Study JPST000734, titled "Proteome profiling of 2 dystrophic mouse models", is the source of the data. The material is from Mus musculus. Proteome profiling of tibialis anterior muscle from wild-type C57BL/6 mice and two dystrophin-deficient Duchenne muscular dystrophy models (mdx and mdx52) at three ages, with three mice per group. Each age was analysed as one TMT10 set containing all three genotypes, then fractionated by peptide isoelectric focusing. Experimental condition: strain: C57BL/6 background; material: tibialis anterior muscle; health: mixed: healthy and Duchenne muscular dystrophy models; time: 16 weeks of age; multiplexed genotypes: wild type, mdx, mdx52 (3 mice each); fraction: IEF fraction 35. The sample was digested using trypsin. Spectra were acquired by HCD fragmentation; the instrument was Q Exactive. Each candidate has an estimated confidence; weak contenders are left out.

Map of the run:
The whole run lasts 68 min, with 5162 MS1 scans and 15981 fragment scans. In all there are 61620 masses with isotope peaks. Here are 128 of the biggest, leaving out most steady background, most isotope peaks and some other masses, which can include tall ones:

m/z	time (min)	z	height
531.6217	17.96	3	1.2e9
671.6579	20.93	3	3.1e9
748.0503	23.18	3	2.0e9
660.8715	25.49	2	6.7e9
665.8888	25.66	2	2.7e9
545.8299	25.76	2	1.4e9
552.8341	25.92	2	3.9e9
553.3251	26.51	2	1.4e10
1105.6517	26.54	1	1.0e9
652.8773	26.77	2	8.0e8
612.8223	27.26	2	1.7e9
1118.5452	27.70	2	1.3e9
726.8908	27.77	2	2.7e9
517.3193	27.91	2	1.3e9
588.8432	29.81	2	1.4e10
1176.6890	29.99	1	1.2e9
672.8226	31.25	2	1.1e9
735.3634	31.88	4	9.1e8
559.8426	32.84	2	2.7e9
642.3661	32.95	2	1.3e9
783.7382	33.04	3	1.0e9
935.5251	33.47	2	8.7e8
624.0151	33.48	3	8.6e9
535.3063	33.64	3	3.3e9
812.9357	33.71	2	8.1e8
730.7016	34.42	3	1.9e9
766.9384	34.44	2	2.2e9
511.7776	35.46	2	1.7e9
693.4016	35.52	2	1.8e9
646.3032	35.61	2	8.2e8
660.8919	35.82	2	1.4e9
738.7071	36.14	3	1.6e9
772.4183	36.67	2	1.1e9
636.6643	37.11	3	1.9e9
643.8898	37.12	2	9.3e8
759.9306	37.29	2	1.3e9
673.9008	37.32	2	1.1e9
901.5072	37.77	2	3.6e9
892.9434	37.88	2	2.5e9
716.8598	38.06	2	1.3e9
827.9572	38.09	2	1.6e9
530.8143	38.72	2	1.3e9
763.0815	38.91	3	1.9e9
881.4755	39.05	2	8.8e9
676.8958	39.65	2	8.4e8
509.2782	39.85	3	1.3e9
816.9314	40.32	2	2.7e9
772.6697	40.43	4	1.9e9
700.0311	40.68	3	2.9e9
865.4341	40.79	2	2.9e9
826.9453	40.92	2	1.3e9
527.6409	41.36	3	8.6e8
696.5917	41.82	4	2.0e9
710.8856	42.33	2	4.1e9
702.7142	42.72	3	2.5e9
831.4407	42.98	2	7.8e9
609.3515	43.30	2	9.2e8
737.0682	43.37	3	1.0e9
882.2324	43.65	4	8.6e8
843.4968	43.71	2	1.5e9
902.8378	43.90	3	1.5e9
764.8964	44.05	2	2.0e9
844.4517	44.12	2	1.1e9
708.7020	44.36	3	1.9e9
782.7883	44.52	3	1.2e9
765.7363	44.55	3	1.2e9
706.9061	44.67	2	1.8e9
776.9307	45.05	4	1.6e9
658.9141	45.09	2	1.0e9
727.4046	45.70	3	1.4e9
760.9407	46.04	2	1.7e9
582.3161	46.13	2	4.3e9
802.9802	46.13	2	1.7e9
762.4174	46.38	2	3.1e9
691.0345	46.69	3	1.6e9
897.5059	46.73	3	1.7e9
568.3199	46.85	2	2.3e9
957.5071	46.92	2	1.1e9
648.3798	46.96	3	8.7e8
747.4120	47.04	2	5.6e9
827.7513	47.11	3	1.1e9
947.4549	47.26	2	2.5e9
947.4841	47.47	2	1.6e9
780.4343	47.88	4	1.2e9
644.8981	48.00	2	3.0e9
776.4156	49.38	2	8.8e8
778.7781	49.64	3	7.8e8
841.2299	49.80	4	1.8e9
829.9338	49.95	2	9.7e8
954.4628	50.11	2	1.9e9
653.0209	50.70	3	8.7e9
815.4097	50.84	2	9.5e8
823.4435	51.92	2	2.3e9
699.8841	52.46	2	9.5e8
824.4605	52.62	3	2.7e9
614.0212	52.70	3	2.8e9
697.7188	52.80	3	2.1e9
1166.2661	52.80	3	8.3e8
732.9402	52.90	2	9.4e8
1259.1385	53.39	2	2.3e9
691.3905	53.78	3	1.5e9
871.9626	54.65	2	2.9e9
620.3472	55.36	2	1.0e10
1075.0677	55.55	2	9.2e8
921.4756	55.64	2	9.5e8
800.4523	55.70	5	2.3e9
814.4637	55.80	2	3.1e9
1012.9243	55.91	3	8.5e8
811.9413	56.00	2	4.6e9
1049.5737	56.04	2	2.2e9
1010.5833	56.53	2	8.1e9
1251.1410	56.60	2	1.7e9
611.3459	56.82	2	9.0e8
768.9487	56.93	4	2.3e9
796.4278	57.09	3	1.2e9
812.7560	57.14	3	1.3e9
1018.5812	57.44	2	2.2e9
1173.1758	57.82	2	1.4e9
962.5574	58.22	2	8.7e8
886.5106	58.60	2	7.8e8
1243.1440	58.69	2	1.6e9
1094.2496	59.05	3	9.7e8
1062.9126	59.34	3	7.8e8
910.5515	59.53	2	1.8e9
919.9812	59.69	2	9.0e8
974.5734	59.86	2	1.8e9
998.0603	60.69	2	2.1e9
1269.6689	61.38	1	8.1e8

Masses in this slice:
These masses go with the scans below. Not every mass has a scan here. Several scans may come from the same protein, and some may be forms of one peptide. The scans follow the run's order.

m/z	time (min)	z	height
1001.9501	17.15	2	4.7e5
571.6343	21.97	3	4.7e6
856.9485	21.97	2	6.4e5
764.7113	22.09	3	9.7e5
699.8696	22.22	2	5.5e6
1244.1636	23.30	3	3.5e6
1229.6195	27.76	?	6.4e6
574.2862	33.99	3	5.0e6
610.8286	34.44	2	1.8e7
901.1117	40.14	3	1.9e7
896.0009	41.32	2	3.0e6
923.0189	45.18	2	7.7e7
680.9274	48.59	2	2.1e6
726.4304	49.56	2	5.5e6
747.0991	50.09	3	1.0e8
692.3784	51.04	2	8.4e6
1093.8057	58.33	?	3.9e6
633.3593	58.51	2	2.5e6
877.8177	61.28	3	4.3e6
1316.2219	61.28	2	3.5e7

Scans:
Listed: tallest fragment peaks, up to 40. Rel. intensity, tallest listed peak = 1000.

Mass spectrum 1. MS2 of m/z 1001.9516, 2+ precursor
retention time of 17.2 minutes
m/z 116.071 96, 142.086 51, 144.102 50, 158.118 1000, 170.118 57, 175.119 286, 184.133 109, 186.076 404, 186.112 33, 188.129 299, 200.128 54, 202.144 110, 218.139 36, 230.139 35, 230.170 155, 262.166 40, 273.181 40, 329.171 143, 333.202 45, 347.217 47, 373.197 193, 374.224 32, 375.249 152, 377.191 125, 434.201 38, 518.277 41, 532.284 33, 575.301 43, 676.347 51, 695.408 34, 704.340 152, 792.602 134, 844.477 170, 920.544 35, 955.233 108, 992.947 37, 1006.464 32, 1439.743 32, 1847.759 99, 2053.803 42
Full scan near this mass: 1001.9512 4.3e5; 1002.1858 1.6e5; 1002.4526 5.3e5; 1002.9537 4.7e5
What each peak is:
175.119,y1
230.170,tag ion
374.224,b2
434.201,y4
518.277,b4
575.301,b5
676.347,a6
704.340,b6
992.947,parent-H2O++
1006.464,b10
Match: (tmt)-GSSGGQ(deam)AGSSGSAGQYGSDR, probability 0.90
Source protein: Myozenin-1 (Myoz1, Q9JK37)

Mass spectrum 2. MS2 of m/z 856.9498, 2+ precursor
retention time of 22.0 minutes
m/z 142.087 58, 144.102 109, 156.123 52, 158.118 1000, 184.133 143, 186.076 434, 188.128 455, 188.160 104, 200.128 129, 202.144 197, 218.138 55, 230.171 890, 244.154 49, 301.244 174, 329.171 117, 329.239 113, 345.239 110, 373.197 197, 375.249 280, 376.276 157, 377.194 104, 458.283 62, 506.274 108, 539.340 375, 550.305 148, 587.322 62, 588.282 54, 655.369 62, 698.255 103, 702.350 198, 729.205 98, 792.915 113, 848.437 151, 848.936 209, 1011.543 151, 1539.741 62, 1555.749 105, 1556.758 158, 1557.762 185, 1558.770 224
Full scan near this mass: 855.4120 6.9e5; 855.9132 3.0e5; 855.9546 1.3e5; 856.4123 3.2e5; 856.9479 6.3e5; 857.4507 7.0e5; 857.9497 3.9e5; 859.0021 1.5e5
What each peak is:
230.171,tag ion
301.244,a1
329.239,b1
376.276,y1
458.283,b2
506.274,y6++
539.340,y2
587.322,b3
702.350,b4
848.437,parent-NH3++
848.936,parent-NH3++ 13C
1011.543,y6
Match: (tmt)-VEEDSNRDYK(tmt), probability 0.99
Source protein: Protein phosphatase 1 regulatory subunit 12B (Ppp1r12b, Q8BG95)

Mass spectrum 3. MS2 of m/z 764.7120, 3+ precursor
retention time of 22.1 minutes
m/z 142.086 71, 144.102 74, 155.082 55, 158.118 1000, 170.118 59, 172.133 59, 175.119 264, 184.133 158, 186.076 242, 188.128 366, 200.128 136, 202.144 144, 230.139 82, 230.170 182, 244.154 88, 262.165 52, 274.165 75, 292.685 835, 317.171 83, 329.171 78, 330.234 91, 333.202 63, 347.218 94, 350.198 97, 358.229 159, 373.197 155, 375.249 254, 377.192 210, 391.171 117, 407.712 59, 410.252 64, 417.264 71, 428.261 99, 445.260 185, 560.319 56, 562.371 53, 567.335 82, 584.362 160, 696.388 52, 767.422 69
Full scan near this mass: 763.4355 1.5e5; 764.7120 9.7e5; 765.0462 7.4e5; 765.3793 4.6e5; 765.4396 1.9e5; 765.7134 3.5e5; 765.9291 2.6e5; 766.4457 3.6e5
What each peak is:
175.119,y1
230.170,tag ion
292.685,y5++
330.234,a1
350.198,y6++
358.229,b1
407.712,y7++
410.252,internal GPVR
417.264,a2
445.260,b2
567.335,y5-NH3
584.362,y5
696.388,b5
767.422,b6
Match: (tmt)-QSPPGAAGEGPGGADDDGPVRR, probability 0.90
Source protein: Protein phosphatase 1 regulatory subunit 14B (Ppp1r14b, Q62084)

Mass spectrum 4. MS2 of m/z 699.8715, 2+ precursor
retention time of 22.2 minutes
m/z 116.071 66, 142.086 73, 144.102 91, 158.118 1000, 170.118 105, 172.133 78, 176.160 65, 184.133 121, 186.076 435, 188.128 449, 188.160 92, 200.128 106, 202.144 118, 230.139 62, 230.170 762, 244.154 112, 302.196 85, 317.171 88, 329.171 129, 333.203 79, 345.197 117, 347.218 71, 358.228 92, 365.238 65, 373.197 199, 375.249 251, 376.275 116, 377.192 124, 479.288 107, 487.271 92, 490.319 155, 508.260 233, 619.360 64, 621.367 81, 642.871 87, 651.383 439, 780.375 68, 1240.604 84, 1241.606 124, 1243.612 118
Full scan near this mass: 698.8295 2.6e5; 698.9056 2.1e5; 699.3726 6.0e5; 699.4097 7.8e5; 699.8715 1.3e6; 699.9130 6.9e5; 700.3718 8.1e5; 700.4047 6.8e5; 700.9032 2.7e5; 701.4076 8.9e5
What each peak is:
230.170,tag ion
365.238,a1
376.275,y1
490.319,y2
508.260,b2
619.360,y3
780.375,b5
Match: (tmt)-YDASNENK(tmt), probability 0.90
Source protein: Proprotein convertase subtilisin/kexin type 5 (Pcsk5, Q04592)

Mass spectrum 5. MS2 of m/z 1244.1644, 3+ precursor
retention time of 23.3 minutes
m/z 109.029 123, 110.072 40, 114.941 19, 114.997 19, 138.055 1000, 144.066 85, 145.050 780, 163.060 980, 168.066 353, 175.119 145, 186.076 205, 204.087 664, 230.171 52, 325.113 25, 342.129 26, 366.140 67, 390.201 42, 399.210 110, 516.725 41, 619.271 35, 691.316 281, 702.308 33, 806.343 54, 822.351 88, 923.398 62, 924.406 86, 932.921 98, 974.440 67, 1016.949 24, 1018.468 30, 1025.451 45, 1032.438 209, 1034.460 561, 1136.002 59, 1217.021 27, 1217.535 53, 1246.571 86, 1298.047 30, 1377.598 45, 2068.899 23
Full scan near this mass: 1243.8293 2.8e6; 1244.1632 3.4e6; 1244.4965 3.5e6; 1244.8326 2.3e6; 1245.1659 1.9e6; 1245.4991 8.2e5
What each peak is:
110.072,imm H
138.055,HexNAc fragment oxonium
144.066,HexNAc fragment oxonium
168.066,HexNAc-2H2O oxonium
175.119,y1
186.076,HexNAc-H2O oxonium
204.087,HexNAc oxonium
230.171,tag ion
342.129,internal PED
366.140,HexHexNAc oxonium
390.201,b1
399.210,y3
516.725,y8++
619.271,b3
691.316,y5
702.308,b4-H2O
806.343,y6
932.921,Y0++
1032.438,y8
1034.460,Y1++
1136.002,Y2++
1217.021,Y3++
1246.571,y10
1298.047,Y4++
Match: (tmt)-C(cam)N(HexNAc2Hex9)DTIPEDYESHR isolated at M+1, probability 0.90
Source protein: Cartilage oligomeric matrix protein (Comp, Q9R0G6)

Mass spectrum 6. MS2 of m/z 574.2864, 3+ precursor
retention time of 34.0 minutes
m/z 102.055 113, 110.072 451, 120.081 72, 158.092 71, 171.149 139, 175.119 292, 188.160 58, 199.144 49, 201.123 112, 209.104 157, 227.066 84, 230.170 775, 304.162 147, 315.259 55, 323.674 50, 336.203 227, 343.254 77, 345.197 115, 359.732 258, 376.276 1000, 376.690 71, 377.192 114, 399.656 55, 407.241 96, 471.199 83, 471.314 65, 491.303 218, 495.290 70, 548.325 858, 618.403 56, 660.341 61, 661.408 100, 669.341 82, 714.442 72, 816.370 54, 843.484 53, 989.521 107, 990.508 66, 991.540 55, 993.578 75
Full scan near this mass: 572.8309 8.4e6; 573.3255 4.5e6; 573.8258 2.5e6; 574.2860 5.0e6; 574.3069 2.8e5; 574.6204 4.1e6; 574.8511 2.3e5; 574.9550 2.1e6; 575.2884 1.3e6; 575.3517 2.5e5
What each peak is:
102.055,imm E
110.072,imm H
120.081,imm F
171.149,a2
199.144,b2
209.104,internal HA
230.170,tag ion
336.203,b3
376.276,y1
407.241,b4
471.199,internal HAFD
491.303,y2
548.325,y3
661.408,y4
669.341,b6
816.370,b7
Match: VVHAFDM(ox)EDLGDK(tmt), probability 0.99
Source protein: CDGSH iron-sulfur domain-containing protein 1 (Cisd1, Q91WS0)

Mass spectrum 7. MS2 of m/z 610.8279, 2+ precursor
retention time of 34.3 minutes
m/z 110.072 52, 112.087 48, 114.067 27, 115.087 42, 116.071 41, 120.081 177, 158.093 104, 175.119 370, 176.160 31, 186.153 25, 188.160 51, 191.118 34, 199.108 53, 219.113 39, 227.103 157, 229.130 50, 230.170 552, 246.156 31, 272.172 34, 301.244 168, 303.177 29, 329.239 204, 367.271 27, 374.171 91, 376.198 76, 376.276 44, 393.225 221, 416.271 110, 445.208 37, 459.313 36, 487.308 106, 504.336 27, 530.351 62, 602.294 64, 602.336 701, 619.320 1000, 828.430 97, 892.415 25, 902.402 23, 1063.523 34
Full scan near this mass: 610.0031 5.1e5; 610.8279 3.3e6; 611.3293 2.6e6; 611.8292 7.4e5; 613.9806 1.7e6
What each peak is:
112.087,imm R-NH3
120.081,imm F
158.093,y1-NH3
175.119,y1
191.118,internal FA-CO
199.108,internal PE-CO
219.113,internal FA
227.103,internal PE
229.130,y2-NH3
230.170,tag ion
246.156,y2
301.244,a1
329.239,b1
374.171,internal PEF
376.198,y3-NH3
393.225,y3
416.271,b2
445.208,internal PEFA
459.313,a3
487.308,b3
602.294,y5-NH3
602.336,b4
619.320,y5
828.430,b6
892.415,y8
Match: (tmt)-VSADPEFAR, probability 0.99
Source protein: Carbonyl reductase [NADPH] 2 (Cbr2, P08074)

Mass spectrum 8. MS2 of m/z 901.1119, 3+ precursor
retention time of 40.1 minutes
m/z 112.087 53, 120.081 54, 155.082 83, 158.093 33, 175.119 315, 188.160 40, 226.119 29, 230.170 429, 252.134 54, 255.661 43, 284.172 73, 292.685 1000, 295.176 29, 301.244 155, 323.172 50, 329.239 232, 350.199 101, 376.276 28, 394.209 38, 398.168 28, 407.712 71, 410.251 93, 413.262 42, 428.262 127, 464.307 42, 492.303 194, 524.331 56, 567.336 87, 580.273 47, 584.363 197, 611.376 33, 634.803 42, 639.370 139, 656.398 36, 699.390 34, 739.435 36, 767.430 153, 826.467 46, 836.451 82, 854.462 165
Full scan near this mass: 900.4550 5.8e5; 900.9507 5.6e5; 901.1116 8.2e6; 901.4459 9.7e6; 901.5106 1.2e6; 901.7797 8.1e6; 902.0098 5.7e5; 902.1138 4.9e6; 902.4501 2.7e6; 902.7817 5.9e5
Against scan 3, this peptide measures about 409.20 Da heavier. Recurring here: scan 3's y1, y5, y5++, y6++ and y7++. Shifted by that mass: that scan's b1 to 767.430 (b4 here), b2 to 854.462 (b5 here).
What each peak is:
112.087,imm R-NH3
120.081,imm F
155.082,internal PG
158.093,y1-NH3
175.119,y1
226.119,internal PGA
230.170,tag ion
252.134,internal PPG
255.661,y4-NH3++
284.172,y5-NH3++
292.685,y5++
301.244,a1
323.172,internal PPGA
329.239,b1
350.199,y6++
394.209,internal PPGAA
398.168,internal PGGAD
407.712,y7++
410.251,internal GPVR
413.262,y3-NH3
464.307,a2
492.303,b2
567.336,y5-NH3
584.363,y5
611.376,a3
634.803,y13++
639.370,b3
699.390,y6
739.435,a4
767.430,b4
826.467,a5
836.451,b5-H2O
854.462,b5
Match: (tmt)-VYFQSPPGAAGEGPGGADDDGPVRR, probability 0.90
Source protein: Protein phosphatase 1 regulatory subunit 14B (Ppp1r14b, Q62084)

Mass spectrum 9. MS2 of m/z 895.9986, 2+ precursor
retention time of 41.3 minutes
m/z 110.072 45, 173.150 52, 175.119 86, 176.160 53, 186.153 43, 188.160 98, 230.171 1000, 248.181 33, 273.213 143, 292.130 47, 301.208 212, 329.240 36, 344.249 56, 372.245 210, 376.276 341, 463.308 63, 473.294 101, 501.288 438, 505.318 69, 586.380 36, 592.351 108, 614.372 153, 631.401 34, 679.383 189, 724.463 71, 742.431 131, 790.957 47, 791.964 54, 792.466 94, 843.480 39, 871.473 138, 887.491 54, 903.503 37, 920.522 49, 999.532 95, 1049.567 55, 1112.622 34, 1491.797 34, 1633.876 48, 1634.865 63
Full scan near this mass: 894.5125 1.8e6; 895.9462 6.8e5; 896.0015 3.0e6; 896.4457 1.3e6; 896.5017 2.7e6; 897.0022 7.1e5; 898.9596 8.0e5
What each peak is:
230.171,tag ion
273.213,a1
301.208,b1
344.249,a2
372.245,b2
376.276,y1
473.294,a3
501.288,b3
505.318,y2
586.380,a4
592.351,y3
614.372,b4
679.383,y4
742.431,b5
792.466,y5
843.480,a6
871.473,b6
887.491,parent-NH3++
903.503,y6-NH3
920.522,y6
999.532,b7
1049.567,y7
1112.622,b8
Match: (tmt)-AAELQEQLSSEK(tmt), probability 0.99
Source protein: A-kinase anchor protein 9 (Akap9, Q70FJ1)

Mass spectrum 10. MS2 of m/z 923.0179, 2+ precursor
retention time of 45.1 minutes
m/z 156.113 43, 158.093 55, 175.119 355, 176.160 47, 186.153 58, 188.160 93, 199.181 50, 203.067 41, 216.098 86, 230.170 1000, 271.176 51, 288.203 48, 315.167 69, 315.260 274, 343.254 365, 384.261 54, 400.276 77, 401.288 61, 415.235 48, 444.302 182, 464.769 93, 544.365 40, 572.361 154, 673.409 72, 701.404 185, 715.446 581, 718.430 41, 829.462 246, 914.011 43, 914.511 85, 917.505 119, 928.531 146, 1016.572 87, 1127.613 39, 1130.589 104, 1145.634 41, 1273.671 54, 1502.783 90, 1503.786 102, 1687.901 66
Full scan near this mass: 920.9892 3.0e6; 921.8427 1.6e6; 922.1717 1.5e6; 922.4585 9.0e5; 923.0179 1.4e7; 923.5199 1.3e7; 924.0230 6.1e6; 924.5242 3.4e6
What each peak is:
158.093,y1-NH3
175.119,y1
203.067,internal SD
216.098,internal SQ
230.170,tag ion
271.176,y2-NH3
288.203,y2
315.167,internal QVS
315.260,a1
343.254,b1
384.261,y3-NH3
401.288,y3
444.302,b2
544.365,a3
572.361,b3
673.409,a4
701.404,b4
715.446,y6
829.462,b5
914.011,parent-H2O++
914.511,parent-NH3++
917.505,y8
928.531,b6
1016.572,y9
1127.613,y10-NH3
1130.589,b8
1273.671,y11
1502.783,y13
1503.786,y13 13C
Match: (tmt)-LTQEQVSDSQVLIR, probability 0.99
Source protein: ER membrane protein complex subunit 3 (Emc3, Q99KI3)

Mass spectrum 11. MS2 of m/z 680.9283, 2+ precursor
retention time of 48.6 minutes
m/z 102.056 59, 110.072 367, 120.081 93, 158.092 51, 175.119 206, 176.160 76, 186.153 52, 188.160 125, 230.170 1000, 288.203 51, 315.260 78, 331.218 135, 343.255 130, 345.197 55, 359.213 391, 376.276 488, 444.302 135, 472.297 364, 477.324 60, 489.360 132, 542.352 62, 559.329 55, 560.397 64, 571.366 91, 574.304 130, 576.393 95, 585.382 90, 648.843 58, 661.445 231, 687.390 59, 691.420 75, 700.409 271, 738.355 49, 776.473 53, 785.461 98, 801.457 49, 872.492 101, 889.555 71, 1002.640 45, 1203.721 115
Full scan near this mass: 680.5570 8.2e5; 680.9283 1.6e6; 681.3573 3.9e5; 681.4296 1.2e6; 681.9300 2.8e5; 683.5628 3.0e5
What each peak is:
102.056,imm E
230.170,tag ion
331.218,a1
359.213,b1
376.276,y1
444.302,a2
472.297,b2
489.360,y2
560.397,y3
585.382,b3
661.445,y4
700.409,b4
776.473,y5
801.457,b5
872.492,b6
889.555,y6
1002.640,y7
Match: (tmt)-EILDTALK(tmt), probability 0.98
Source protein: Serine palmitoyltransferase 2 (Sptlc2, P97363)

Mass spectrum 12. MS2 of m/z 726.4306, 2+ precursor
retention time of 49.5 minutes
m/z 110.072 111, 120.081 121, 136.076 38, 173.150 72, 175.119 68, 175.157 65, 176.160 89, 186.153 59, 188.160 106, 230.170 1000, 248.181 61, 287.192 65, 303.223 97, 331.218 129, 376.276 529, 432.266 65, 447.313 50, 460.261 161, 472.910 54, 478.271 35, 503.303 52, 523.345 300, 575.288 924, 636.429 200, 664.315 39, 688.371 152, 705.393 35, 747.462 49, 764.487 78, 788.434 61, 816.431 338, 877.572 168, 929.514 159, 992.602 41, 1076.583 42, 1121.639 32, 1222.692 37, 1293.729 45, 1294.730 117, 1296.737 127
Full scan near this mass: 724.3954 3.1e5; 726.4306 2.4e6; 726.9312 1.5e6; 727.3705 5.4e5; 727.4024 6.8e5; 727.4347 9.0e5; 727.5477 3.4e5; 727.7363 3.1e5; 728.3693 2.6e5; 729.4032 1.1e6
What each peak is:
120.081,imm F
230.170,tag ion
303.223,a1
331.218,b1
376.276,y1
432.266,a2
460.261,b2
523.345,y2
575.288,b3
636.429,y3
688.371,b4
747.462,y4-NH3
764.487,y4
788.434,a5
816.431,b5
877.572,y5
929.514,b6
992.602,y6
1076.583,b7
1121.639,y7
Match: (tmt)-TEDIQLFK(tmt), probability 0.99
Source protein: Uncharacterized protein C3orf38 homolog (Q3TTL0)

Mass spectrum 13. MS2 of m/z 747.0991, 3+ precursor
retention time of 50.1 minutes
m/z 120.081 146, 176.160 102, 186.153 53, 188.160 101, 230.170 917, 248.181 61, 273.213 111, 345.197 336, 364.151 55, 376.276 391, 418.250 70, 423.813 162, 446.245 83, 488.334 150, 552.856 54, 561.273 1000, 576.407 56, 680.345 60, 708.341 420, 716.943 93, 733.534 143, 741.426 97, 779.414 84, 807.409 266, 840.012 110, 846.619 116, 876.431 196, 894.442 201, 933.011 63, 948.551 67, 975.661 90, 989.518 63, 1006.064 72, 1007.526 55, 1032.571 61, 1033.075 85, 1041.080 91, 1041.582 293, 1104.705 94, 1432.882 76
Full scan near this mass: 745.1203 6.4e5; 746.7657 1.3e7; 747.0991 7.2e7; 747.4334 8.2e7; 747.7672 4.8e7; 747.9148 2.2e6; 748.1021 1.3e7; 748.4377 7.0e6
What each peak is:
120.081,imm F
230.170,tag ion
345.197,b1
364.151,internal TDF
376.276,y1
418.250,a2
423.813,y3++
446.245,b2
488.334,y4++
552.856,y5++
561.273,b3
680.345,a4
708.341,b4
716.943,y8++
733.534,y2
741.426,parent-NH3+++
779.414,a5
807.409,b5
840.012,y10++
846.619,y3
876.431,b6-H2O
894.442,b6
975.661,y4
989.518,b7-H2O
1007.526,b7
1104.705,y5
1432.882,y8
Match: (tmt)-DTDFVSLQEELK(tmt)K(tmt), probability 0.99
Source protein: Sarcolemmal membrane-associated protein (Slmap, Q3URD3)

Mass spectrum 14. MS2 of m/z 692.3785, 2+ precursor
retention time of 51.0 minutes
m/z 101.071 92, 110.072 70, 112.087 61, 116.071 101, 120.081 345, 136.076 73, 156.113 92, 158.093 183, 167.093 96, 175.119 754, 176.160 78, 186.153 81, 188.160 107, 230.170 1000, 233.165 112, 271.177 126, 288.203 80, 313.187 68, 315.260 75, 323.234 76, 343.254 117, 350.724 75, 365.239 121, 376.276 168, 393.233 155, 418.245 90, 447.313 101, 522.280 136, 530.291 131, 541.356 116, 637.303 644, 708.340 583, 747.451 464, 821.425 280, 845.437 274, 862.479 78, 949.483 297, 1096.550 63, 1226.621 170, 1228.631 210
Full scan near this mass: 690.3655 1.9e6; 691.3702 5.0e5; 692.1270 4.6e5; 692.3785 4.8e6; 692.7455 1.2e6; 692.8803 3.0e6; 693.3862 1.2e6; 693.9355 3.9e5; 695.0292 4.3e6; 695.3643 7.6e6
What each peak is:
101.071,imm Q
112.087,imm R-NH3
120.081,imm F
136.076,imm Y
158.093,y1-NH3
175.119,y1
230.170,tag ion
271.177,y2-NH3
288.203,y2
313.187,internal AIQ
365.239,a1
393.233,b1
418.245,y3-NH3
522.280,b2
637.303,b3
708.340,b4
747.451,y6
821.425,b5
862.479,y7
949.483,b6
1096.550,b7
Match: (tmt)-YEDAIQFIR, probability 0.99
Source protein: Protein tyrosine phosphatase type IVA 3 (Ptp4a3, Q9D658)

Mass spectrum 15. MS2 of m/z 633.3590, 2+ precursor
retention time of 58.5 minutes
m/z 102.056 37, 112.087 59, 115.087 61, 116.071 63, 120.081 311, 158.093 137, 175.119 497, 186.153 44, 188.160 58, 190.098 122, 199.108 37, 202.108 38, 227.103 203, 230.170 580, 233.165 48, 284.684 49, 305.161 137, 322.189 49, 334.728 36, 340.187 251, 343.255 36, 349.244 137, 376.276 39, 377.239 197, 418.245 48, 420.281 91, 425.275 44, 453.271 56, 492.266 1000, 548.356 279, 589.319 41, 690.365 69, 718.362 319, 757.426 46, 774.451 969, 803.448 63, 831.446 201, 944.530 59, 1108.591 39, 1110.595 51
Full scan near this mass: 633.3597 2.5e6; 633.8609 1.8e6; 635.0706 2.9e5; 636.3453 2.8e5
What each peak is:
102.056,imm E
112.087,imm R-NH3
120.081,imm F
158.093,y1-NH3
175.119,y1
199.108,internal PE-CO
227.103,internal PE
230.170,tag ion
305.161,y2-NH3
322.189,y2
340.187,internal PEL
349.244,a1
377.239,b1
418.245,y3-NH3
453.271,internal PELL
492.266,b2
548.356,y4
589.319,b3
690.365,a4
718.362,b4
757.426,y6-NH3
774.451,y6
803.448,a5
831.446,b5
944.530,b6
Match: (tmt)-FDPELLFR, probability 0.99
Source protein: Prostaglandin G/H synthase 1 (Ptgs1, P22437)

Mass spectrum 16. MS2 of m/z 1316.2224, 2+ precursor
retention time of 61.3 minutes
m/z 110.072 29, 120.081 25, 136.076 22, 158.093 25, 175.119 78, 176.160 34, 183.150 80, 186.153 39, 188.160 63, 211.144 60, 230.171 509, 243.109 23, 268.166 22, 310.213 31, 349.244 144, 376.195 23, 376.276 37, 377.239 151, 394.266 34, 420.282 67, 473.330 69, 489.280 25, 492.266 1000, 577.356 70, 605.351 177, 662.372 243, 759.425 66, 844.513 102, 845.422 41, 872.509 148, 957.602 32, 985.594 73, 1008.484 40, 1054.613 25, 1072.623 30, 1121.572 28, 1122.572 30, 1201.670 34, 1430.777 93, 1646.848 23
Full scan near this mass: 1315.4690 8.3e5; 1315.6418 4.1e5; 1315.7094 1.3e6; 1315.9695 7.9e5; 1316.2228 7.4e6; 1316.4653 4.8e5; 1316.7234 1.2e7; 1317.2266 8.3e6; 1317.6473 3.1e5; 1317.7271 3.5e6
What each peak is:
120.081,imm F
136.076,imm Y
158.093,y1-NH3
175.119,y1
183.150,internal PL-CO
211.144,internal PL
230.171,tag ion
243.109,internal NQ
268.166,internal LGP
310.213,internal PLV
349.244,a1
376.195,y3
377.239,b1
489.280,y4
492.266,b2
577.356,a3
605.351,b3
662.372,b4
759.425,b5
844.513,a6
845.422,y7
872.509,b6
957.602,a7
985.594,b7
1008.484,y8
1054.613,b8-H2O
1072.623,b8
1121.572,y9
1122.572,y9 13C
1201.670,b9
1430.777,y12
1646.848,y14
Match: (tmt)-FDLGPLLSEPLVLYNQNLSNR, probability 0.99
Source protein: Myozenin-1 (Myoz1, Q9JK37)

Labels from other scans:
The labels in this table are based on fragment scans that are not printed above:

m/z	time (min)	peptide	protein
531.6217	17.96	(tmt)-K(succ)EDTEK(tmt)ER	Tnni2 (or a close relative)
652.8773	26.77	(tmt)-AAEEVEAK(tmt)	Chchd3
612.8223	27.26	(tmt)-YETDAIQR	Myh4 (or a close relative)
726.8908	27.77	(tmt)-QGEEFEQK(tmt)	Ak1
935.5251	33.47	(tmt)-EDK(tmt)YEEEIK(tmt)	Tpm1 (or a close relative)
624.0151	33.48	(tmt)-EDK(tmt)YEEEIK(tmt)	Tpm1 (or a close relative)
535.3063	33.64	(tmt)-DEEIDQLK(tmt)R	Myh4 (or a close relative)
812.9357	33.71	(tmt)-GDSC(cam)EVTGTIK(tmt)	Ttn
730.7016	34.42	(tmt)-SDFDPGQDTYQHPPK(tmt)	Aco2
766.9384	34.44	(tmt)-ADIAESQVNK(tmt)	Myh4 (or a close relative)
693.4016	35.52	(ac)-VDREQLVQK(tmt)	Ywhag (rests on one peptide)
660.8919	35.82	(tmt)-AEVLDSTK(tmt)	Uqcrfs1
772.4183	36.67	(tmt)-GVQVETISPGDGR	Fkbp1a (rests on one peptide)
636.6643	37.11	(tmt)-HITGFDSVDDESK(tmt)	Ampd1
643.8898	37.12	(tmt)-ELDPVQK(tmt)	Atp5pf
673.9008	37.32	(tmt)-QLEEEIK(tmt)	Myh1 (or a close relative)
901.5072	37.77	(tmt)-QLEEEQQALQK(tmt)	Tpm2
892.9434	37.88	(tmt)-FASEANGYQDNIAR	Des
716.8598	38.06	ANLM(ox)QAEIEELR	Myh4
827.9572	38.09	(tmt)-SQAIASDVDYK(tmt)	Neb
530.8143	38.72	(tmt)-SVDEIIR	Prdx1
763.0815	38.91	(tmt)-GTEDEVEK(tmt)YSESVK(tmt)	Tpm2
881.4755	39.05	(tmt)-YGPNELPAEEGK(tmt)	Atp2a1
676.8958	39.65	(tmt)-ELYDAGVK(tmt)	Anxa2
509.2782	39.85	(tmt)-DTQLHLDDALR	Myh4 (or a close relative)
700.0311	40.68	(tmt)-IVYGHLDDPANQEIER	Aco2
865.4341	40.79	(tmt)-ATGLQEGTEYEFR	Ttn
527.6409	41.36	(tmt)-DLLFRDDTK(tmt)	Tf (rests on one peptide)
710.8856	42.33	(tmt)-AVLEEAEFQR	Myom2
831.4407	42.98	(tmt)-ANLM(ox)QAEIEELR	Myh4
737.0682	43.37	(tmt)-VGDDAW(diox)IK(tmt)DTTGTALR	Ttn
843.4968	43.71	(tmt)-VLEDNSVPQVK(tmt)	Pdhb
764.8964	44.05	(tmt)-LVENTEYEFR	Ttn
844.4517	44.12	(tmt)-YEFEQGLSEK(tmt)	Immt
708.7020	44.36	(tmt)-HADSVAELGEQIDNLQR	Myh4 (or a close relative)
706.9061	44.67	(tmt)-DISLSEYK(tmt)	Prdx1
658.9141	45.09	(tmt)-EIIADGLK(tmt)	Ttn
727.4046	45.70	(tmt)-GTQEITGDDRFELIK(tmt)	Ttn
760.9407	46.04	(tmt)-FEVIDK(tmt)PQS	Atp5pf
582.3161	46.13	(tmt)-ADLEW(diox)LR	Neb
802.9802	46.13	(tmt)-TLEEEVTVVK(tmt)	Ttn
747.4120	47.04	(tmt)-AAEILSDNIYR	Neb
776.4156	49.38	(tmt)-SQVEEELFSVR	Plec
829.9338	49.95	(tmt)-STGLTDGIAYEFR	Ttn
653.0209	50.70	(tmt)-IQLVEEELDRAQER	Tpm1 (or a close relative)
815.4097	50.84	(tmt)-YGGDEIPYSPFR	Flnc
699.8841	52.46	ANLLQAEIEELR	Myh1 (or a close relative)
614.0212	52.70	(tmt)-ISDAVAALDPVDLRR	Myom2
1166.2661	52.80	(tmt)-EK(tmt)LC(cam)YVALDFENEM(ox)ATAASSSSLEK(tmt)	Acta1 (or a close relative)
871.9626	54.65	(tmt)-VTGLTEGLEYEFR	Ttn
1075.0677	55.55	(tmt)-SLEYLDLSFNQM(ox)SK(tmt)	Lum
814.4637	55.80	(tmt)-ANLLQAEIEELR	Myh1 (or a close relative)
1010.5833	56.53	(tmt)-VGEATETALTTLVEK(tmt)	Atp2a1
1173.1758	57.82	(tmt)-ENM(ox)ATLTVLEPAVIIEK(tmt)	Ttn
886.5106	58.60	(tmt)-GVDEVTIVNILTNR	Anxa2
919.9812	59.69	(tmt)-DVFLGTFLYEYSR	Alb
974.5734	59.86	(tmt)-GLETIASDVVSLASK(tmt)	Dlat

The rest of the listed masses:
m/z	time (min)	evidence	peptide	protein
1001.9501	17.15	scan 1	(tmt)-GSSGGQ(deam)AGSSGSAGQYGSDR	Myoz1
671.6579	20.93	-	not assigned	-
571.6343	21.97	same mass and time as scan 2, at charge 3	(tmt)-VEEDSNRDYK(tmt)	Ppp1r12b
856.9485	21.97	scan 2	(tmt)-VEEDSNRDYK(tmt)	Ppp1r12b
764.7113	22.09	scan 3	(tmt)-QSPPGAAGEGPGGADDDGPVRR	Ppp1r14b
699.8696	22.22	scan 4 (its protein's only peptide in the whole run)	(tmt)-YDASNENK(tmt)	Pcsk5 (rests on one peptide)
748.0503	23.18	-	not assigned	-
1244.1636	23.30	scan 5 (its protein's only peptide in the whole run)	(tmt)-C(cam)N(HexNAc2Hex9)DTIPEDYESHR isolated at M+1	Comp (rests on one peptide)
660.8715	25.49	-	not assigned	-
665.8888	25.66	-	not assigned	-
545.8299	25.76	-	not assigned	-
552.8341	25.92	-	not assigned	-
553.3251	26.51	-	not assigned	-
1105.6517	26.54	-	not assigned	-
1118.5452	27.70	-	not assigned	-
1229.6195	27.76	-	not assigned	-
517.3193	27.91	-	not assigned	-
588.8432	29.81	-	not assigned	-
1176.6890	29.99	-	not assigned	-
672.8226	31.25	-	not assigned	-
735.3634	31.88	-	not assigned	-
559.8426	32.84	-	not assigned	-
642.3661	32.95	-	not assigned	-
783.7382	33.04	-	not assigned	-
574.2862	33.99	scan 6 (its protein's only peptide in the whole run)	VVHAFDM(ox)EDLGDK(tmt)	Cisd1 (rests on one peptide)
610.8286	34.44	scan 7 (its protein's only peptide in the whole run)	(tmt)-VSADPEFAR	Cbr2 (rests on one peptide)
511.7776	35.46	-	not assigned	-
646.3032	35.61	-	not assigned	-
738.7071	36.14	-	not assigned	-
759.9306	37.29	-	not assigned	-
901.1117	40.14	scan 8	(tmt)-VYFQSPPGAAGEGPGGADDDGPVRR	Ppp1r14b
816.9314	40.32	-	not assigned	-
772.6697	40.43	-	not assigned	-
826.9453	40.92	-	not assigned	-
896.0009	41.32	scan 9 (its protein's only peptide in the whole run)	(tmt)-AAELQEQLSSEK(tmt)	Akap9 (rests on one peptide)
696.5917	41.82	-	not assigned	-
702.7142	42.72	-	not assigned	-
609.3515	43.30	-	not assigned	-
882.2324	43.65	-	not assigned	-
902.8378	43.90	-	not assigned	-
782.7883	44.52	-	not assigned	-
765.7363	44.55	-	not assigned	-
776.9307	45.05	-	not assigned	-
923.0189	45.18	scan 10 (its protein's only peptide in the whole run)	(tmt)-LTQEQVSDSQVLIR	Emc3 (rests on one peptide)
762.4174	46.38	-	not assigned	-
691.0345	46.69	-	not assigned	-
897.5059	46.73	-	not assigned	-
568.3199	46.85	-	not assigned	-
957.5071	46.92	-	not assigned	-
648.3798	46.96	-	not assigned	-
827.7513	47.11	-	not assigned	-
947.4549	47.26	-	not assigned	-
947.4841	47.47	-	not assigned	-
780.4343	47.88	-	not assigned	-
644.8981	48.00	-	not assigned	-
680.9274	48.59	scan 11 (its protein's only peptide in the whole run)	(tmt)-EILDTALK(tmt)	Sptlc2 (rests on one peptide)
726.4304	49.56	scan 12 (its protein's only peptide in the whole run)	(tmt)-TEDIQLFK(tmt)	Uncharacterized protein C3orf38 homolog (Q3TTL0) (rests on one peptide)
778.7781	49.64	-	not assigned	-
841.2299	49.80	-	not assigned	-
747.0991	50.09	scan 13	(tmt)-DTDFVSLQEELK(tmt)K(tmt)	Slmap
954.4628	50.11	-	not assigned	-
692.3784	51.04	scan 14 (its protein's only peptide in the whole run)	(tmt)-YEDAIQFIR	Ptp4a3 (rests on one peptide)
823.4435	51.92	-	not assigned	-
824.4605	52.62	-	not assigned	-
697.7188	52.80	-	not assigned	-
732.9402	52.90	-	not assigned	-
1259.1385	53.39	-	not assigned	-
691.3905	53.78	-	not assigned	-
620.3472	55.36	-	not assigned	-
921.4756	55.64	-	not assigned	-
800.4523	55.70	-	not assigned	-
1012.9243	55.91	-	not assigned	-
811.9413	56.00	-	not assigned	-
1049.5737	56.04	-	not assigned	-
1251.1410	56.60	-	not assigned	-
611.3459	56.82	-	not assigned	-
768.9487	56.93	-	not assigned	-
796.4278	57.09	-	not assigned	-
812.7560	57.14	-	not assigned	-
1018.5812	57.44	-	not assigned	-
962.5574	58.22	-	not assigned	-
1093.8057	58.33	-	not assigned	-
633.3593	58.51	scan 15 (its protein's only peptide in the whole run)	(tmt)-FDPELLFR	Ptgs1 (rests on one peptide)
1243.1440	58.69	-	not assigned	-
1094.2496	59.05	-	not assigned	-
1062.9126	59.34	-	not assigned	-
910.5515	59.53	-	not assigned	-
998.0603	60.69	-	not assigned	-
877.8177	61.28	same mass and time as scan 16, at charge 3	(tmt)-FDLGPLLSEPLVLYNQNLSNR	Myoz1
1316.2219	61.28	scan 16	(tmt)-FDLGPLLSEPLVLYNQNLSNR	Myoz1
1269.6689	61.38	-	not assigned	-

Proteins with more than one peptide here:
- Scans 1 and 16: 2 peptides of Myozenin-1 (Myoz1, Q9JK37). These scans cover residues 110-129 and 242-262 of its 296 residues.
- Scans 3 and 8: 2 peptides of Protein phosphatase 1 regulatory subunit 14B (Ppp1r14b, Q62084). These scans cover residues 28-52 of its 147 residues.